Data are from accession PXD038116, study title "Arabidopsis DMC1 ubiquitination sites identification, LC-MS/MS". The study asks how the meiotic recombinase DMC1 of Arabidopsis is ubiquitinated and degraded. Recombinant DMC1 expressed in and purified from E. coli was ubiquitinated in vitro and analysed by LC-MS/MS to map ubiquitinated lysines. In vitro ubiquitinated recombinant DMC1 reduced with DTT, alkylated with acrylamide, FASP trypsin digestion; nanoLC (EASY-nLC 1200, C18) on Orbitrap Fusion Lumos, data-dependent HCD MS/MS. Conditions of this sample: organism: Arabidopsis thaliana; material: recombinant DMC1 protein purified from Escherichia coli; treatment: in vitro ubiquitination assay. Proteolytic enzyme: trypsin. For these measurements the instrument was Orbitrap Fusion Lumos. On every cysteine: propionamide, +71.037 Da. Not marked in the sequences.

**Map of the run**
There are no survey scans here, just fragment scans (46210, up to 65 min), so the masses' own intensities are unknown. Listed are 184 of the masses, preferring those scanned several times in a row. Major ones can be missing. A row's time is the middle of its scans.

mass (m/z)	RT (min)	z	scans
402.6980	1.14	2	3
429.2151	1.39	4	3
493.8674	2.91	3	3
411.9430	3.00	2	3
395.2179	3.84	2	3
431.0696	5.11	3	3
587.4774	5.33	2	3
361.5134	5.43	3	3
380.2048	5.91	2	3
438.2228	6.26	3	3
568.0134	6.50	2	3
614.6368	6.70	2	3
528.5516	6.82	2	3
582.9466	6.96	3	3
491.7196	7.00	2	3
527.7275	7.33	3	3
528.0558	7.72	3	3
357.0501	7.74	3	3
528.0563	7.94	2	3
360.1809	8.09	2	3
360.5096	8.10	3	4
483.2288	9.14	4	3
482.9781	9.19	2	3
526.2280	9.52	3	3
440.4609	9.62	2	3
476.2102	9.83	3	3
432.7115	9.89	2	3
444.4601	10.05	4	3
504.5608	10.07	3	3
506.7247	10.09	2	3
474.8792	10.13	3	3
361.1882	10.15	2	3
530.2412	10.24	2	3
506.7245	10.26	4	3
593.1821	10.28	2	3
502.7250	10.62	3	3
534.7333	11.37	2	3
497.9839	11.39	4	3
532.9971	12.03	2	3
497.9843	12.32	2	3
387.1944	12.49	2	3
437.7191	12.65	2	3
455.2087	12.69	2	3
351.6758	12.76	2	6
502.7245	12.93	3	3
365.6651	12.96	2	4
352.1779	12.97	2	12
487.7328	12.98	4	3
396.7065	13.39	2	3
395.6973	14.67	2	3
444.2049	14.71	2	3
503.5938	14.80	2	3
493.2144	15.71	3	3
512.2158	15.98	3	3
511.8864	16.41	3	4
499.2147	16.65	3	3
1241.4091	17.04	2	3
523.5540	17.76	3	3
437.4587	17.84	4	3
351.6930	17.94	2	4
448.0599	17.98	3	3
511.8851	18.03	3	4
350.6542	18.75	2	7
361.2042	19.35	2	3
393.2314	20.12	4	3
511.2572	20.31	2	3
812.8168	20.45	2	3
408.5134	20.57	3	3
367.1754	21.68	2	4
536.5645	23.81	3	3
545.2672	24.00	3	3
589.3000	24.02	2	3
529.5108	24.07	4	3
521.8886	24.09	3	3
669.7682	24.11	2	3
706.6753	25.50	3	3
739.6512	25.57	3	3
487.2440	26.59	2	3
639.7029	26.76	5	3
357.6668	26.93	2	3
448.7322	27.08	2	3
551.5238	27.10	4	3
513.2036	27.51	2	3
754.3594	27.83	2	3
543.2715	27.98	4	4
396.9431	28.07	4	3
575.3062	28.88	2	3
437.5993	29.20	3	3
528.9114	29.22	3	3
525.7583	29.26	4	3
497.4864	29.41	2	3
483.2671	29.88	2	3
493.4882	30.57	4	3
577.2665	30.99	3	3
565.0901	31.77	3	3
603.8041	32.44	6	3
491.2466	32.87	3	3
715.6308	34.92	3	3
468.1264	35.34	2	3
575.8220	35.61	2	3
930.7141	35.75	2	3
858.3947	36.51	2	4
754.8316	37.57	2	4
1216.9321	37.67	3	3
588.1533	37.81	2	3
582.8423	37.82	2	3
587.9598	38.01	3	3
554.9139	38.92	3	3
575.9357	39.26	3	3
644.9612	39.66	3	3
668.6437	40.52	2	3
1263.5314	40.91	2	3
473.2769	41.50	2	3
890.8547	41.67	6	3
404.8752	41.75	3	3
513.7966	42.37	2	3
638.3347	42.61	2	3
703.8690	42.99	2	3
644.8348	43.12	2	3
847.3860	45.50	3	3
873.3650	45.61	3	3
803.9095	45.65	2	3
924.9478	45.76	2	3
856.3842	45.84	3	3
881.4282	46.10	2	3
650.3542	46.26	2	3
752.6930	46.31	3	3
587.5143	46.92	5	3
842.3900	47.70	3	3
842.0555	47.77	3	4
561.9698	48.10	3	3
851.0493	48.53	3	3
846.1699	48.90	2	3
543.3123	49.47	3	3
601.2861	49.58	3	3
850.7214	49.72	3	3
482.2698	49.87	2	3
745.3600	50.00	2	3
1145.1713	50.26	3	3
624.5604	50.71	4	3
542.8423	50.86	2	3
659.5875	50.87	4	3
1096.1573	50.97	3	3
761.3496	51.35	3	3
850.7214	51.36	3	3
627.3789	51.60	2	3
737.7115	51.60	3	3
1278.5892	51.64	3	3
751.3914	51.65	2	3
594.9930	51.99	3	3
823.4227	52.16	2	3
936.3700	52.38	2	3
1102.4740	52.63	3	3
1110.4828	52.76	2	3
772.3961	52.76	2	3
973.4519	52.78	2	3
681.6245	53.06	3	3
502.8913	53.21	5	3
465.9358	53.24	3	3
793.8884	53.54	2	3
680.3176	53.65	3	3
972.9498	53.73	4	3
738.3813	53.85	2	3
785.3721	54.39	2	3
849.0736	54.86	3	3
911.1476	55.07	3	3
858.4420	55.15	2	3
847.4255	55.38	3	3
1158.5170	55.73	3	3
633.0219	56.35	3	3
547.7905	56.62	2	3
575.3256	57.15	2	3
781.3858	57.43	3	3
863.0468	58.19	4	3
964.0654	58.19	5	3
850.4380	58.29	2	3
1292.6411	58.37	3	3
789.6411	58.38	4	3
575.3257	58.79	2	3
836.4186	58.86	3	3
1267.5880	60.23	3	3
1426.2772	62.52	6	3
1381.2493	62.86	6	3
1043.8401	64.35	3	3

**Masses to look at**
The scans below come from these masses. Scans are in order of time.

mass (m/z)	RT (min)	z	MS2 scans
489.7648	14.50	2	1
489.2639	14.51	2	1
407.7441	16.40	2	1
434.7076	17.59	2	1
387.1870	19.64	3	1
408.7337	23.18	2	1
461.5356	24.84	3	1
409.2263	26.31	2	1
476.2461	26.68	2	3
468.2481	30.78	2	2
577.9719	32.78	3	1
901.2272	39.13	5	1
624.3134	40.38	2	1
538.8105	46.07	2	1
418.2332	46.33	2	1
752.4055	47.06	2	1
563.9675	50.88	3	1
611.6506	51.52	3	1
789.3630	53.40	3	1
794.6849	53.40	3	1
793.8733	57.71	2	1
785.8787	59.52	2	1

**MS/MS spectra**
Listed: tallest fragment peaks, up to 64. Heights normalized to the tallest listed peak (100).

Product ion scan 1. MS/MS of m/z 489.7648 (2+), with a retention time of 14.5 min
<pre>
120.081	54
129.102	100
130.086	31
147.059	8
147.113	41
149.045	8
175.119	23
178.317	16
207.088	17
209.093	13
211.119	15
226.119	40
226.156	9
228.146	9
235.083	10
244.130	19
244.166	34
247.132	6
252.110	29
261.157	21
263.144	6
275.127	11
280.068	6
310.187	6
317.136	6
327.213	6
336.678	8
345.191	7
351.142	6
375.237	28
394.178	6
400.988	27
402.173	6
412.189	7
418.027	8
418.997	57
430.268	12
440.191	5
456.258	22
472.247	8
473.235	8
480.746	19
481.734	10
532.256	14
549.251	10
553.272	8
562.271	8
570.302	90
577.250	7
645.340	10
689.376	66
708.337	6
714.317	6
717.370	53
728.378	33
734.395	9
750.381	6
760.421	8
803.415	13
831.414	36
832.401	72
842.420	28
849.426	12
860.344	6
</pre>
Leading candidate: ARVENFNK with an M+1 precursor
Confidence: 99%
Alternative assignments: none
Annotation:
  129.102 y_1-H2O
  570.302 b_5
  689.376 a_6
  120.081 imm(F)
  717.370 b_6
  147.113 y_1
  831.414 b_7
  130.086 y_1-NH3
  456.258 b_4
  261.157 y_2
  480.746 precursor-NH3 2+
  244.130 y_2-NH3
  211.119 b_2-NH3
  803.415 a_7
  228.146 b_2
  553.272 b_5-NH3
  310.187 b_3-NH3
  750.381 y_6
  327.213 b_3

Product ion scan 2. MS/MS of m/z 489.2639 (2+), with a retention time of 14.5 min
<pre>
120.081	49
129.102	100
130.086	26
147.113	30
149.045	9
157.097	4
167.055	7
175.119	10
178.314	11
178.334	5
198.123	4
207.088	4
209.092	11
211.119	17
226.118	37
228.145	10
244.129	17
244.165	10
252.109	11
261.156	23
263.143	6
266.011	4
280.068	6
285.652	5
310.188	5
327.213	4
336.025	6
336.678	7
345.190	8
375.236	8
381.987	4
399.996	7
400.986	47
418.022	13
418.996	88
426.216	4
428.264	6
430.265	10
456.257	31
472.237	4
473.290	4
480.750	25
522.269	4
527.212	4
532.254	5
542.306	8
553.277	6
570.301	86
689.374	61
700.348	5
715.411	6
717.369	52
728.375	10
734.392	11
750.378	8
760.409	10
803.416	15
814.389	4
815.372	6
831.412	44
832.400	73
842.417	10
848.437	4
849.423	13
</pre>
Leading candidate: ARVENFNK
Confidence: 99%
Alternative assignments: none
Annotation:
  129.102 y_1-H2O
  570.301 b_5
  689.374 a_6
  717.369 b_6
  120.081 imm(F)
  831.412 b_7
  456.257 b_4
  147.113 y_1
  130.086 y_1-NH3
  480.750 precursor-NH3 2+
  261.156 y_2
  244.129 y_2-NH3
  211.119 b_2-NH3
  803.416 a_7
  228.145 b_2
  750.378 y_6
  542.306 a_5
  553.277 b_5-NH3
  428.264 a_4
  310.188 b_3-NH3
  700.348 b_6-NH3
  285.652 b_5 2+
  814.389 b_7-NH3
  327.213 b_3
  522.269 y_4

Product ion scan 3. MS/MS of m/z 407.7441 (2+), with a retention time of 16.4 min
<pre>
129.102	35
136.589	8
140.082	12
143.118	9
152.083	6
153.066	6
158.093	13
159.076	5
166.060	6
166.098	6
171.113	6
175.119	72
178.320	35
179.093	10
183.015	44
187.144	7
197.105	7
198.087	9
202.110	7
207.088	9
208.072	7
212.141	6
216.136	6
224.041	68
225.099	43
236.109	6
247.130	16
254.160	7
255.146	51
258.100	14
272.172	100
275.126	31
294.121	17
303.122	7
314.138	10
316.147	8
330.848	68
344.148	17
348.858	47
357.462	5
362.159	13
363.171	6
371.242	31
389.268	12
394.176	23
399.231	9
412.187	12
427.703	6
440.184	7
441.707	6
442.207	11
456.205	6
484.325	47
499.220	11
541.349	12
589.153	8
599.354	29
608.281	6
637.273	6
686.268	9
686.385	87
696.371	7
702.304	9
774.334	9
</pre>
Leading candidate: KSDLPVR
Confidence: 95%
Alternative assignments: none
Annotation:
  686.385 y_6
  175.119 y_1
  484.325 y_4
  371.242 y_3
  599.354 y_5
  158.093 y_1-NH3
  314.138 b_3-NH3
  399.231 precursor-NH3 2+
  216.136 b_2

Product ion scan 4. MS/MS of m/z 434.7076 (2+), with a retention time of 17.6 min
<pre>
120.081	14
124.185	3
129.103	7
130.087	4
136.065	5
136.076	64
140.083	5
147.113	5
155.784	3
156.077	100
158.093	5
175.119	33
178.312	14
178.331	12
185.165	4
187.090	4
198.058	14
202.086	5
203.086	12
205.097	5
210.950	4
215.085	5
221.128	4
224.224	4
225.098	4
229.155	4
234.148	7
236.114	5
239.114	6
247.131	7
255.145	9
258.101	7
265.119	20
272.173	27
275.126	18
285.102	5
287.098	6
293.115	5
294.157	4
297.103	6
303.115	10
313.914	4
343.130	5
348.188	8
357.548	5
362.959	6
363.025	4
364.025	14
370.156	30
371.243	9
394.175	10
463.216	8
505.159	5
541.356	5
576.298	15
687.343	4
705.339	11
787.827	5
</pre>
Leading candidate: YEIDNSK
Confidence: 99%
Alternative assignments: none
Annotation:
  136.076 imm(Y)
  265.119 a_2
  576.298 y_5
  705.339 y_6
  348.188 y_3
  463.216 y_4
  234.148 y_2
  129.103 y_1-H2O
  293.115 b_2
  147.113 y_1
  687.343 y_6-H2O
  130.087 y_1-NH3

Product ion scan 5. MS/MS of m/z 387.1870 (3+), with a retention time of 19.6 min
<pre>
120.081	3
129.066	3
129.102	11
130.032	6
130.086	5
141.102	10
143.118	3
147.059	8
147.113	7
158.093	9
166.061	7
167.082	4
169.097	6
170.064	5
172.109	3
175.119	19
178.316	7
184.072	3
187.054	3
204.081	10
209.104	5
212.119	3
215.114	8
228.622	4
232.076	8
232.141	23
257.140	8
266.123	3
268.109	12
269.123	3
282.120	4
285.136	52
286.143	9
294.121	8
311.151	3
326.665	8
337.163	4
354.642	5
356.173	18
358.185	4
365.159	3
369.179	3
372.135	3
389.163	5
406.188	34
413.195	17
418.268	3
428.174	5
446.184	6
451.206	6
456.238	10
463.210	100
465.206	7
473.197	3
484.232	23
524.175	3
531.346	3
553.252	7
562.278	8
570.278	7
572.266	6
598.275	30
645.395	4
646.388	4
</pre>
Leading candidate: FHAGANVGCGR
Confidence: 99%
Alternative assignments: none
Annotation:
  463.210 y_4
  285.136 b_2
  406.188 y_3
  598.275 b_6
  484.232 b_5
  232.141 y_2
  175.119 y_1
  356.173 b_3
  413.195 b_4
  456.238 a_5
  204.081 int GC-CO
  158.093 y_1-NH3
  215.114 y_2-NH3
  562.278 y_5
  232.076 int GC
  257.140 a_2
  570.278 a_6
  446.184 y_4-NH3
  389.163 y_3-NH3
  209.104 int HA
  337.163 int HAGA
  129.066 int AG
  120.081 imm(F)
  266.123 int HAG

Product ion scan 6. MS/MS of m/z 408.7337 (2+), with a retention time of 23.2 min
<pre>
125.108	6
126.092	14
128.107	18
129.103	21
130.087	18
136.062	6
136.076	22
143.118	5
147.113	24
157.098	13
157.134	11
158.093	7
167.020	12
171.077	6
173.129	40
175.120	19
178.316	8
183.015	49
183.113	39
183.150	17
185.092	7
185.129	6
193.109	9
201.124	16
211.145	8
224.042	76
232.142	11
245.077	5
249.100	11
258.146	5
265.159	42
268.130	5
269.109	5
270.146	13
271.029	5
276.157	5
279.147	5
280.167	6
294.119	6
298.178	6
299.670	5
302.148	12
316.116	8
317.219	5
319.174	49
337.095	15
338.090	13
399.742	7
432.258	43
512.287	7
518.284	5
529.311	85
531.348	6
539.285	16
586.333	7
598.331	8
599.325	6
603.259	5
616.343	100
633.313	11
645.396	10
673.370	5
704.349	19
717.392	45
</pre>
Leading candidate: VTSPISGR
Confidence: 99%
Alternative assignments: none
Annotation:
  616.343 y_6
  529.311 y_5
  319.174 y_3
  717.392 y_7
  432.258 y_4
  265.159 y_5 2+
  173.129 a_2
  183.113 b_2-H2O
  175.120 y_1
  183.150 int PI-CO
  201.124 b_2
  157.098 int SP-CO
  270.146 b_3-H2O
  302.148 y_3-NH3
  232.142 y_2
  211.145 int PI
  598.331 y_6-H2O
  158.093 y_1-NH3
  512.287 y_5-NH3
  185.092 int SP
  280.167 int SPI-H2O
  298.178 int SPI
  258.146 int ISG
  299.670 y_6-H2O 2+

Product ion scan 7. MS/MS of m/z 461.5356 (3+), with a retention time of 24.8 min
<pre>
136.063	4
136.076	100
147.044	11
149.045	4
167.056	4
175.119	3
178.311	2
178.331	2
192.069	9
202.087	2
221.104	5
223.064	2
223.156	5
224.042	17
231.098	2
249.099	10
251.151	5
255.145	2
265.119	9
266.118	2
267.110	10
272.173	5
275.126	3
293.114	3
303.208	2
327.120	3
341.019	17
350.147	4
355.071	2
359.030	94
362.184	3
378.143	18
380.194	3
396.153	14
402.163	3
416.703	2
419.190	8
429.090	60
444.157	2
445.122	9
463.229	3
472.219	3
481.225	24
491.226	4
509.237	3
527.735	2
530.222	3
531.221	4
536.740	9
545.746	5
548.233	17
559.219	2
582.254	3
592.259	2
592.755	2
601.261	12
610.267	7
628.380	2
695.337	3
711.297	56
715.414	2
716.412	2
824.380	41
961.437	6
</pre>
Leading candidate: YEEHLYERDE
Confidence: 99%
Alternative assignments: none
Annotation:
  136.076 imm(Y)
  711.297 y_5
  824.380 y_6
  481.225 y_7 2+
  378.143 int EEH-H2O
  548.233 y_4
  396.153 int EEH
  601.261 y_9-H2O 2+
  249.099 int EH-H2O
  267.110 int EH
  265.119 a_2
  536.740 y_8-H2O 2+
  419.190 y_3
  610.267 y_9 2+
  961.437 y_7
  223.156 int HL-CO
  545.746 y_8 2+
  251.151 int HL
  531.221 a_4
  530.222 y_4-H2O
  362.184 int EHL-H2O
  472.219 y_7-H2O 2+
  293.114 b_2
  380.194 int EHL
  509.237 int EEHL
  402.163 y_3-NH3
  559.219 b_4

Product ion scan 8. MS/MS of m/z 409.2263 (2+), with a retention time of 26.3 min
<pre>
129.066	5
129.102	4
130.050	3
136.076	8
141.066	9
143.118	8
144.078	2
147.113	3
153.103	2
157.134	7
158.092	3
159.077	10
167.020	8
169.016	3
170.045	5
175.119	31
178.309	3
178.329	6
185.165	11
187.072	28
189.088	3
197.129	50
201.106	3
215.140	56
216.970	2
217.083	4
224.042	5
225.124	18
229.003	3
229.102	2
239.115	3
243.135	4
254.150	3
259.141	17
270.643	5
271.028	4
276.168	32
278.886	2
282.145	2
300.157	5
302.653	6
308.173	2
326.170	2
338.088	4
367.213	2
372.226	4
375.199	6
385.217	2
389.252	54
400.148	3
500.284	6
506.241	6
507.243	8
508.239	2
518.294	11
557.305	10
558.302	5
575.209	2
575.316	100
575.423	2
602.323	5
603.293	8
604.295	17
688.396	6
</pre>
Leading candidate: ELGEITR
Confidence: 95%
Alternative assignments: none
Annotation:
  575.316 y_5
  215.140 a_2
  389.252 y_3
  276.168 y_2
  175.119 y_1
  187.072 int GE
  225.124 b_2-H2O
  259.141 y_2-NH3
  518.294 y_4
  557.305 y_5-H2O
  159.077 int GE-CO
  500.284 y_4-H2O
  688.396 y_6
  300.157 b_3
  372.226 y_3-NH3
  243.135 b_2
  158.092 y_1-NH3
  282.145 b_3-H2O

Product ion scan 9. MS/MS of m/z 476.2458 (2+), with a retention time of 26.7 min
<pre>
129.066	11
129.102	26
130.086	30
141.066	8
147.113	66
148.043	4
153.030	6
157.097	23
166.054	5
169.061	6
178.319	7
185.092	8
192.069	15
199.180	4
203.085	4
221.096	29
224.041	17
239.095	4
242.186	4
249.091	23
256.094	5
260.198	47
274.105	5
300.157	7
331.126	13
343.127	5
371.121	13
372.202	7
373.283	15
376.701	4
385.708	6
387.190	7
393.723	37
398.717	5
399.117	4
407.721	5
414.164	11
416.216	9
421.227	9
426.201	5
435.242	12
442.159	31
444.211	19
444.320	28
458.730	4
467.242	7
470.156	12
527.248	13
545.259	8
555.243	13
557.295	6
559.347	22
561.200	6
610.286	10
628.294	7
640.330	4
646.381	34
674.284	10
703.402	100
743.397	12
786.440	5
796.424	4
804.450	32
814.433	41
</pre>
Leading candidate: M[Oxidation]TGSDALIK
Confidence: 99%
Alternative assignments: none
Annotation:
  703.402 y_7
  147.113 y_1
  260.198 y_2
  393.723 y_8-H2O 2+
  646.381 y_6
  804.450 y_8
  130.086 y_1-NH3
  221.096 a_2
  444.320 y_4
  129.102 y_1-H2O
  249.091 b_2
  559.347 y_5
  373.283 y_3
  331.126 int GSDA
  674.284 b_7-H2O
  185.092 b_2-CH4SO
  467.242 precursor-H2O 2+
  300.157 int DAL
  628.294 b_7-CH4SO
  387.190 int SDAL
  561.200 b_6-H2O
  256.094 int SDA-H2O
  274.105 int SDA
  786.440 y_8-H2O
  242.186 y_2-H2O

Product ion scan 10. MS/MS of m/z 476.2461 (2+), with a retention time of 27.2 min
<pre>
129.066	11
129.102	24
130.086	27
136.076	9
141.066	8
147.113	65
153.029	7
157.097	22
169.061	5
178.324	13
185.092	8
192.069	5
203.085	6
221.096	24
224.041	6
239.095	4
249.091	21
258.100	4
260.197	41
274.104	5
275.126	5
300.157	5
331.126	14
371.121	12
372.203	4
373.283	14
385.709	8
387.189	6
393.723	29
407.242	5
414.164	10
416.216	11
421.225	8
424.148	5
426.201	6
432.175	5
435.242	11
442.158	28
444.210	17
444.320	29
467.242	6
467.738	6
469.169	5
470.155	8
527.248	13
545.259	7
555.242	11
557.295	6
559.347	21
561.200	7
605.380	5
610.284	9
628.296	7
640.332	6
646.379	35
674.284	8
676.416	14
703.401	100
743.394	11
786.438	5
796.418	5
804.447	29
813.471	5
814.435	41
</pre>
Same precursor as scan 9. Recurring here: that scan's y_1, y_2, y_3, y_4, y_5, y_6, y_7 and y_8.
Leading candidate: M[Oxidation]TGSDALIK
Confidence: 99%
Alternative assignments: none
Annotation:
  703.401 y_7
  147.113 y_1
  260.197 y_2
  646.379 y_6
  804.447 y_8
  393.723 y_8-H2O 2+
  444.320 y_4
  130.086 y_1-NH3
  221.096 a_2
  129.102 y_1-H2O
  249.091 b_2
  559.347 y_5
  373.283 y_3
  331.126 int GSDA
  674.284 b_7-H2O
  185.092 b_2-CH4SO
  628.296 b_7-CH4SO
  561.200 b_6-H2O
  387.189 int SDAL
  467.242 precursor-H2O 2+
  300.157 int DAL
  274.104 int SDA
  786.438 y_8-H2O

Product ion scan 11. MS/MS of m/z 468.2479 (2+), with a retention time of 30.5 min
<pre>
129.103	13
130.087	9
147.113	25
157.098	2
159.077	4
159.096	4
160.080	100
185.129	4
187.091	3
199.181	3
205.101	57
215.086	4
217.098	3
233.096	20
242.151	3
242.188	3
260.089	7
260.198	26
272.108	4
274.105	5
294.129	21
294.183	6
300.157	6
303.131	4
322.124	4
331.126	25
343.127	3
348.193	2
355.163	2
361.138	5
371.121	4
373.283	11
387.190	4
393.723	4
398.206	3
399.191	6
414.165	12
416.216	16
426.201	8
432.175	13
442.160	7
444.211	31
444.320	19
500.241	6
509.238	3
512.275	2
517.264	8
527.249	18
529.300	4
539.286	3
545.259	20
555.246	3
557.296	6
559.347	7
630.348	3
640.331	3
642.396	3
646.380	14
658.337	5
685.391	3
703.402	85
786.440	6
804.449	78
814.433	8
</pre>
Relative to scan 9, this peptide measures about 16.00 Da lighter. Recurring here: that scan's y_1, y_2, y_3, y_4, y_5, y_6, y_7 and y_8. Shifted by that mass: scan 9's b_2 to 233.096.
Leading candidate: MTGSDALIK
Confidence: 99%
Alternative assignments: none
Annotation:
  703.402 y_7
  804.449 y_8
  205.101 a_2
  260.198 y_2
  331.126 int GSDA
  147.113 y_1
  233.096 b_2
  444.320 y_4
  646.380 y_6
  129.103 y_1-H2O
  373.283 y_3
  130.087 y_1-NH3
  260.089 int GSD
  559.347 y_5
  786.440 y_8-H2O
  300.157 int DAL
  361.138 int TGSD
  274.105 int SDA
  393.723 y_8-H2O 2+
  387.190 int SDAL
  215.086 b_2-H2O
  272.108 b_3-H2O
  159.077 int TG
  185.129 int AL
  242.188 y_2-H2O
  685.391 y_7-H2O

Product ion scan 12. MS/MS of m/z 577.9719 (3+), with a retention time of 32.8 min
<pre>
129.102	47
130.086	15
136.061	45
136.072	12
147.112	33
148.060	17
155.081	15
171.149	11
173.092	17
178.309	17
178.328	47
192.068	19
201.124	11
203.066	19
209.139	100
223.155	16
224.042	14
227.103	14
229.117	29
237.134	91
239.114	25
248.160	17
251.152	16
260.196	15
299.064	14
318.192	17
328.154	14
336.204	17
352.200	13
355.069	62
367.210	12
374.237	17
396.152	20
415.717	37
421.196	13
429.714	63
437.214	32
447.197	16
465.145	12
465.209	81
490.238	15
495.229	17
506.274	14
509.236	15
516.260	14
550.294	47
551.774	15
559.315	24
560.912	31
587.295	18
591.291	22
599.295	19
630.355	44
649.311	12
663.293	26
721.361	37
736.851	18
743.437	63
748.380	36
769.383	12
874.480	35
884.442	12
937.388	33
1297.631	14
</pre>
Leading candidate: HVVVDGNHMLAGQNLK
Confidence: 99%
Alternative assignments: none
Annotation:
  209.139 a_2
  237.134 b_2
  429.714 b_8 2+
  743.437 y_7
  129.102 y_1-H2O
  550.294 b_5
  630.355 y_6
  721.361 b_7
  748.380 y_14 2+
  874.480 y_8
  147.112 y_1
  559.315 y_5
  587.295 b_11 2+
  736.851 b_14 2+
  318.192 b_3-H2O
  495.229 b_9 2+
  374.237 y_3
  336.204 b_3
  130.086 y_1-NH3
  260.196 y_2
  551.774 b_10 2+
  506.274 y_9 2+
  1297.631 y_12
  421.196 b_8-NH3 2+
  649.311 y_12 2+

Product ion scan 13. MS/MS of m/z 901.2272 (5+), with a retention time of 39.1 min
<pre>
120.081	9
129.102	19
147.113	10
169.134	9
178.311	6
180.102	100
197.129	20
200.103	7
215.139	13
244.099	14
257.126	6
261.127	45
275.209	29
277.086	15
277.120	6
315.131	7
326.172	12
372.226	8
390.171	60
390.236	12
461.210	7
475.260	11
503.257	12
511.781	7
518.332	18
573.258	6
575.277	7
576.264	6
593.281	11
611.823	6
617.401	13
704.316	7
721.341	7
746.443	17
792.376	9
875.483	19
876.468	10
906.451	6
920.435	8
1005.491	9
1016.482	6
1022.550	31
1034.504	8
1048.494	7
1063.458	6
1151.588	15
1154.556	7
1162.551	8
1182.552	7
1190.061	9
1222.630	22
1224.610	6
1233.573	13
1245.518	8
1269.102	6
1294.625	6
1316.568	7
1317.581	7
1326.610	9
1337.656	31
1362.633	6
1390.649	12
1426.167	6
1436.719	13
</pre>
Leading candidate: no peptide assigned

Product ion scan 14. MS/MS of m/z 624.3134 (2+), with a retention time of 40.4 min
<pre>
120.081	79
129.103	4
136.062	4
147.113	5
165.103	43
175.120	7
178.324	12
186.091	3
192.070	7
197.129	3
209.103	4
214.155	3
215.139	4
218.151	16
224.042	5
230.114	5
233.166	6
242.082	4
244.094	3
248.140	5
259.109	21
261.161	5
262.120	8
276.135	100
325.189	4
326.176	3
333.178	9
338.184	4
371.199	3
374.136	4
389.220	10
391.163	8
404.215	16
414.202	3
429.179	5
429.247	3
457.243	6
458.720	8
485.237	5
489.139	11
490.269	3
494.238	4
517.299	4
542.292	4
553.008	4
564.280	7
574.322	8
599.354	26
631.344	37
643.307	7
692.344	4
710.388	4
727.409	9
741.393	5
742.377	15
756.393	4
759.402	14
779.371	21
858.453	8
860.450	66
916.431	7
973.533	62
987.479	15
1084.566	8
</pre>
Leading candidate: FLAHSQPEYR
Confidence: 95%
Alternative assignments: none
Annotation:
  120.081 imm(F)
  779.371 y_6
  458.720 y_7 2+
  175.120 y_1
  564.280 y_4
  916.431 y_7
  233.166 a_2
  485.237 y_8-H2O 2+
  261.161 b_2
  338.184 y_2
  494.238 y_8 2+
  692.344 y_5

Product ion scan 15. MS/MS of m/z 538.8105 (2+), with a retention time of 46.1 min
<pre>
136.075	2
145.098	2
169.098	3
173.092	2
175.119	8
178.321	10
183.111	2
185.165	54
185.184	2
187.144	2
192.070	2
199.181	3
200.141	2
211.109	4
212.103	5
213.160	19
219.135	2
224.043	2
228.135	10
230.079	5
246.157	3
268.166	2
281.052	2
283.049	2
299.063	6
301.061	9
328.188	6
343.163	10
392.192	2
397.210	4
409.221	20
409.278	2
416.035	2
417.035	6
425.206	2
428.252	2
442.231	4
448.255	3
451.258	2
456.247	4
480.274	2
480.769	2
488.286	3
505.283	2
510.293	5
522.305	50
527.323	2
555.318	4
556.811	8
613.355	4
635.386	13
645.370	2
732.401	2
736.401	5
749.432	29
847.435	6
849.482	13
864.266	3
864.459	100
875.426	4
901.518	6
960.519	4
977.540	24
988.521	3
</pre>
Leading candidate: VLDNIIYAR
Confidence: 99%
Alternative assignments: none
Annotation:
  864.459 y_7
  185.165 a_2
  522.305 y_4
  749.432 y_6
  977.540 y_8
  409.221 y_3
  213.160 b_2
  635.386 y_5
  343.163 int LDN
  228.135 int NI
  175.119 y_1
  847.435 y_7-NH3
  328.188 b_3
  230.079 int DN
  456.247 int LDNI
  442.231 b_4
  960.519 y_8-NH3
  555.318 b_5
  246.157 y_2
  392.192 y_3-NH3
  480.274 y_8-H2O 2+
  527.323 a_5
  425.206 b_4-NH3
  200.141 int NI-CO
  505.283 y_4-NH3
  732.401 y_6-NH3
  136.075 imm(Y)

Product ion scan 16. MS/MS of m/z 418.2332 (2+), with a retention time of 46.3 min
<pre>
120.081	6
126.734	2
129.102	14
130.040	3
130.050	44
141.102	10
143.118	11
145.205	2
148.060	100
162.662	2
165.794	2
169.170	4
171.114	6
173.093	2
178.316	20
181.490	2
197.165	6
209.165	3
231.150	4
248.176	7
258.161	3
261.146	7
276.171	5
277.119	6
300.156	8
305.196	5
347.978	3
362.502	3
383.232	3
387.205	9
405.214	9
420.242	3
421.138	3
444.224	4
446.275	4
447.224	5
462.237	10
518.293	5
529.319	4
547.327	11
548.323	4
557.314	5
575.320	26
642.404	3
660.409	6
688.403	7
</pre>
Leading candidate: KFELGLE
Confidence: 95%
Alternative assignments: none
Annotation:
  148.060 y_1
  130.050 y_1-H2O
  575.320 b_5
  547.327 a_5
  143.118 int LG-CO
  405.214 b_3
  387.205 b_3-H2O
  300.156 y_3-H2O
  688.403 b_6
  261.146 y_2
  248.176 a_2
  660.409 a_6
  171.114 int LG
  120.081 imm(F)
  277.119 int FE
  447.224 int FELG
  276.171 b_2
  518.293 b_4
  557.314 b_5-H2O
  258.161 b_2-H2O

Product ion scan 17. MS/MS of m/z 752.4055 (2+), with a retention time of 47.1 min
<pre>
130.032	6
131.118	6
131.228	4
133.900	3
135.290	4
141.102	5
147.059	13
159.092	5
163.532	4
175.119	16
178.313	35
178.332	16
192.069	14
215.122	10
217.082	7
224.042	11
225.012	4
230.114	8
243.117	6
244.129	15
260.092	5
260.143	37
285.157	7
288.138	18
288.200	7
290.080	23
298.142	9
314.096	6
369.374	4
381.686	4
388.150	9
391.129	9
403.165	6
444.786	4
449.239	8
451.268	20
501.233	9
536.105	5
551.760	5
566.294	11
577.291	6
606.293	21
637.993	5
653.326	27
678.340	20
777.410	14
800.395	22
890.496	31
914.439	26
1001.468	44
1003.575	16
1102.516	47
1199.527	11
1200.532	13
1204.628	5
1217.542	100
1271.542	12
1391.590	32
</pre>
Leading candidate: SENGLILVTGATGSGK
Confidence: 90%
Alternative assignments: none
Annotation:
  890.496 y_10
  678.340 y_8
  1003.575 y_11
  777.410 y_9
  388.150 b_4
  501.233 b_5
  449.239 y_5
  217.082 b_2
  577.291 y_7
  314.096 b_3-NH3

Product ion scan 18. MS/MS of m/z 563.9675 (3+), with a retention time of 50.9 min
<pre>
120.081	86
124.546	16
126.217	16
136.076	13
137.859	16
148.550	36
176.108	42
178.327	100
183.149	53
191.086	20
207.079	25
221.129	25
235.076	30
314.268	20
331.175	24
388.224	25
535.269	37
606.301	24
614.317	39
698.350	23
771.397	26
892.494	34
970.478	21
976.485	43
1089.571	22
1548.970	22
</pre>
Leading candidate: FTTIHIQELACVSR with an M+1 precursor
Confidence: 90%
Alternative assignments: none
Annotation:
  120.081 imm(F)
  976.485 y_8
  535.269 y_4
  771.397 y_13 2+
  221.129 a_2
  606.301 y_5
  1089.571 y_9

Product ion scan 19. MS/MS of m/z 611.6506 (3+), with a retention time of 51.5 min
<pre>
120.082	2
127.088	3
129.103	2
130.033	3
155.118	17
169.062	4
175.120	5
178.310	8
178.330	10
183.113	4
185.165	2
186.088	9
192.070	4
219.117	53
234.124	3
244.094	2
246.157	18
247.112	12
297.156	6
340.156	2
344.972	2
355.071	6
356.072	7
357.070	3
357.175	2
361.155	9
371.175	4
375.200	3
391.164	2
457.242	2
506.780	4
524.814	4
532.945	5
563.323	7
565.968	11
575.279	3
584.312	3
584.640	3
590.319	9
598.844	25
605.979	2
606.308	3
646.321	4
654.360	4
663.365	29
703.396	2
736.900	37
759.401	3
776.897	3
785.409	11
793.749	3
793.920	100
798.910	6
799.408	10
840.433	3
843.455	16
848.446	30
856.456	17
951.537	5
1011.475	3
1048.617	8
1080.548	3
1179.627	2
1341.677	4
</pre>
Leading candidate: M[Oxidation]VNFEALRPLAAEEAR
Confidence: 99%
Alternative assignments: none
Annotation:
  793.920 y_14 2+
  219.117 a_2
  736.900 y_13 2+
  663.365 y_12 2+
  598.844 y_11 2+
  246.157 y_2
  856.456 y_8
  843.455 y_15 2+
  247.112 b_2
  785.409 y_14-NH3 2+
  590.319 precursor-CH4SO 3+
  361.155 b_3
  563.323 y_10 2+
  297.156 b_3-CH4SO
  175.120 y_1
  654.360 y_12-H2O 2+
  646.321 y_6
  183.113 b_2-CH4SO
  506.780 y_9 2+
  575.279 y_5
  606.308 precursor-NH3 3+ M+1
  759.401 y_7
  375.200 y_3
  605.979 precursor-NH3 3+
  391.164 int NFE
  120.082 imm(F)

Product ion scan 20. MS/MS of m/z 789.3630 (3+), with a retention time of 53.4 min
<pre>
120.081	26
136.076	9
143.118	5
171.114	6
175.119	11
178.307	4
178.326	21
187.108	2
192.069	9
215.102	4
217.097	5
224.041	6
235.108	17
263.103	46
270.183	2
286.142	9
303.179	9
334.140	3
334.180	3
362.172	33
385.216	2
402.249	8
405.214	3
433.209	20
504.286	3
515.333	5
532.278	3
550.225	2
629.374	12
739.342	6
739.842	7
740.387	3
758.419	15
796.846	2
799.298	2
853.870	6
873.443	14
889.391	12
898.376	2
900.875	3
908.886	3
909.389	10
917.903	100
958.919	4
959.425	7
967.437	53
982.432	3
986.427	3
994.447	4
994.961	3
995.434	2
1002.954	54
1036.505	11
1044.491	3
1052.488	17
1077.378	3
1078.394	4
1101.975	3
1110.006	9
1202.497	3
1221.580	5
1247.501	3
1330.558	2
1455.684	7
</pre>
Leading candidate: FDVAVGANDAYGQYDENLVQR + a sodium ion in place of a proton (+21.982 Da) (site open)
Confidence: 90%
Alternative assignments: none
Annotation:
  917.903 y_16 2+
  1002.954 y_18 2+
  967.437 y_17 2+
  263.103 b_2
  362.172 b_3
  120.081 imm(F)
  433.209 b_4
  1052.488 y_19 2+
  235.108 a_2
  758.419 y_6
  873.443 y_7
  889.391 y_15 2+
  629.374 y_5
  1036.505 y_8
  175.119 y_1
  909.389 y_16-NH3 2+
  136.076 imm(Y)
  303.179 y_2
  286.142 int DVA
  1110.006 y_20 2+
  402.249 y_3
  959.425 y_17-NH3 2+ M+1
  1455.684 y_12
  171.114 int VA
  853.870 y_14 2+
  143.118 int VA-CO
  515.333 y_4
  1221.580 y_10
  958.919 y_17-NH3 2+
  215.102 int DV
  994.447 y_18-NH3 2+
  405.214 a_4
  334.180 a_3
  532.278 b_5
  1202.497 b_12
  908.886 y_16-H2O 2+
  982.432 b_10
  187.108 int DV-CO
  385.216 y_3-NH3
  1330.558 b_13
  270.183 int VAV
  796.846 y_13 2+

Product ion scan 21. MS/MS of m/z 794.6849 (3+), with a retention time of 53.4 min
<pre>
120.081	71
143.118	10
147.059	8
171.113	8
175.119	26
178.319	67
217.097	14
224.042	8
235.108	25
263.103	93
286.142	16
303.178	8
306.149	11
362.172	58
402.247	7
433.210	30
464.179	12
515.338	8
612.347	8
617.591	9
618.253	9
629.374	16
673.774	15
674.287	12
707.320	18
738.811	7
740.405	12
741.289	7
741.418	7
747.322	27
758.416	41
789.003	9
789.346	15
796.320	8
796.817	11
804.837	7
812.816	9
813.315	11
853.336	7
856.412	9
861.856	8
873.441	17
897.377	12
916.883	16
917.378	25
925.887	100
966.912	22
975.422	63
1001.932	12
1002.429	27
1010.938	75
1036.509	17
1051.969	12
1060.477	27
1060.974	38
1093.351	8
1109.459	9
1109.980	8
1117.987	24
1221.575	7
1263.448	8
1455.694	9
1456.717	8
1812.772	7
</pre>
Relative to scan 20, this peptide measures about 15.97 Da heavier. Recurring here: scan 20's y_1, y_2, y_3, y_5, y_6, y_7, y_8 and y_12. Shifted by that mass, divided by the ion's charge: that scan's y_13 2+ to 804.837, y_14 2+ to 861.856, y_15 2+ to 897.377, y_16 2+ to 925.887, y_17 2+ to 975.422.
Leading candidate: FDVAVGANDAYGQYDENLVQR and a calcium ion in place of two protons (+37.947 Da), position not fixed by the fragments
Confidence: 90%
Alternative assignments: none
Annotation:
  925.887 y_16 2+
  263.103 b_2
  1010.938 y_18 2+
  120.081 imm(F)
  975.422 y_17 2+
  362.172 b_3
  758.416 y_6
  1060.974 y_19 2+ M+1
  433.210 b_4
  1002.429 y_18-NH3 2+
  1060.477 y_19 2+
  175.119 y_1
  917.378 y_16-NH3 2+
  235.108 a_2
  1117.987 y_20 2+
  966.912 y_17-NH3 2+
  707.320 y_19 3+
  1036.509 y_8
  873.441 y_7
  916.883 y_16-H2O 2+
  286.142 int DVA
  629.374 y_5
  464.179 int GQYD
  1051.969 y_19-NH3 2+
  897.377 y_15 2+
  1001.932 y_18-H2O 2+
  740.405 y_6-H2O
  796.817 y_13-NH3 2+ M+1
  143.118 int VA-CO
  856.412 y_7-NH3
  789.003 precursor-NH3 3+
  1455.694 y_12
  171.113 int VA
  861.856 y_14 2+
  796.320 y_13-NH3 2+
  612.347 y_5-NH3
  303.178 y_2
  804.837 y_13 2+
  402.247 y_3

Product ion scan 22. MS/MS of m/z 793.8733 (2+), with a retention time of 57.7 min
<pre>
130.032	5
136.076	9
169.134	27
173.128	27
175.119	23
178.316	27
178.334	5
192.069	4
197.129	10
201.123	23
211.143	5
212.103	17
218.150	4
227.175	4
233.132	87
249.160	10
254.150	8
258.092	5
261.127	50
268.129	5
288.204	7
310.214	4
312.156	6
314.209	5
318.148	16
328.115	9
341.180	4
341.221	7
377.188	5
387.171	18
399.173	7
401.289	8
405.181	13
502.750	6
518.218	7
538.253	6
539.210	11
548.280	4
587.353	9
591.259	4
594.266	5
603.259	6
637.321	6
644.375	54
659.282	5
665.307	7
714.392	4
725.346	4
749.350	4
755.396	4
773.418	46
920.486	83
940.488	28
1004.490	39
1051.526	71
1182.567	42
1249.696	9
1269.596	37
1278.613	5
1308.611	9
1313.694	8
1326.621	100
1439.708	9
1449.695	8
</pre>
Leading candidate: M[Oxidation]LGSMMFEGGEIIR
Confidence: 99%
Alternative assignments: none
Annotation:
  1326.621 y_12
  233.132 a_2
  920.486 y_8
  1051.526 y_9
  644.375 y_6
  261.127 b_2
  773.418 y_7
  1182.567 y_10
  1269.596 y_11
  175.119 y_1
  387.171 b_4-H2O
  318.148 b_3
  405.181 b_4
  197.129 b_2-CH4SO
  1439.708 y_13
  1308.611 y_12-H2O
  587.353 y_5
  254.150 b_3-CH4SO
  401.289 y_3
  288.204 y_2
  377.188 a_4
  341.180 b_4-CH4SO
  227.175 int II

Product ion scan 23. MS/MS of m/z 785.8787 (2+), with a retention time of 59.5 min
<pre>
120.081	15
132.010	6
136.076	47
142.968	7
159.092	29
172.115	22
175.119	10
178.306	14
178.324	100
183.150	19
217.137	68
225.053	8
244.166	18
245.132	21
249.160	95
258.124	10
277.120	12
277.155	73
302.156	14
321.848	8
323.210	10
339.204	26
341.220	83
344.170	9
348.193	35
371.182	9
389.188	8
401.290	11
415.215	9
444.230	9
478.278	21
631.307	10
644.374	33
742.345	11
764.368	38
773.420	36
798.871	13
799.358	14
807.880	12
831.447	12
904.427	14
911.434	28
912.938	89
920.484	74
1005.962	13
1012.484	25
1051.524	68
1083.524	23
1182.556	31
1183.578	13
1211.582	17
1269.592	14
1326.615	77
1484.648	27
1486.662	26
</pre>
Relative to scan 22, this peptide measures about 15.99 Da lighter. Shared peaks include that scan's y_3, y_6, y_7, y_8, y_9, y_10, y_11 and y_12. Shifted by that mass: scan 22's b_2 to 245.132, b_3 to 302.156, b_4 to 389.188.
Leading candidate: MLGSMMFEGGEIIR
Confidence: 99%
Alternative assignments: none
Annotation:
  1326.615 y_12
  920.484 y_8
  1051.524 y_9
  217.137 a_2
  773.420 y_7
  644.374 y_6
  1182.556 y_10
  245.132 b_2
  120.081 imm(F)
  1269.592 y_11
  302.156 b_3
  401.290 y_3
  175.119 y_1
  371.182 b_4-H2O
  389.188 b_4

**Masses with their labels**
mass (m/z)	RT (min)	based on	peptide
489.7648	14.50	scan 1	ARVENFNK with an M+1 precursor
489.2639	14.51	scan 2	ARVENFNK
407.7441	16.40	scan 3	KSDLPVR
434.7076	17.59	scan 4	YEIDNSK
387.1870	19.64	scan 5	FHAGANVGCGR
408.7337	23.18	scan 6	VTSPISGR
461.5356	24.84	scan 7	YEEHLYERDE
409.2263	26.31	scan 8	ELGEITR
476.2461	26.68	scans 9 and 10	M[Oxidation]TGSDALIK
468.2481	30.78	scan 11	MTGSDALIK
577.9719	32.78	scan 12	HVVVDGNHMLAGQNLK
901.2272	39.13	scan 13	unknown
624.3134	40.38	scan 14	FLAHSQPEYR
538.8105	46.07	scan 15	VLDNIIYAR
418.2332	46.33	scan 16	KFELGLE
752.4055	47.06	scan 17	SENGLILVTGATGSGK
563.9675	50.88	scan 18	FTTIHIQELACVSR with an M+1 precursor
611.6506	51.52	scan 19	M[Oxidation]VNFEALRPLAAEEAR
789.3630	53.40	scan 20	FDVAVGANDAYGQYDENLVQR, carrying a sodium ion in place of a proton (+21.982 Da) at an undetermined site
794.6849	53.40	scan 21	FDVAVGANDAYGQYDENLVQR and a calcium ion in place of two protons (+37.947 Da), position not fixed by the fragments
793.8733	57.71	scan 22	M[Oxidation]LGSMMFEGGEIIR
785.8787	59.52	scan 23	MLGSMMFEGGEIIR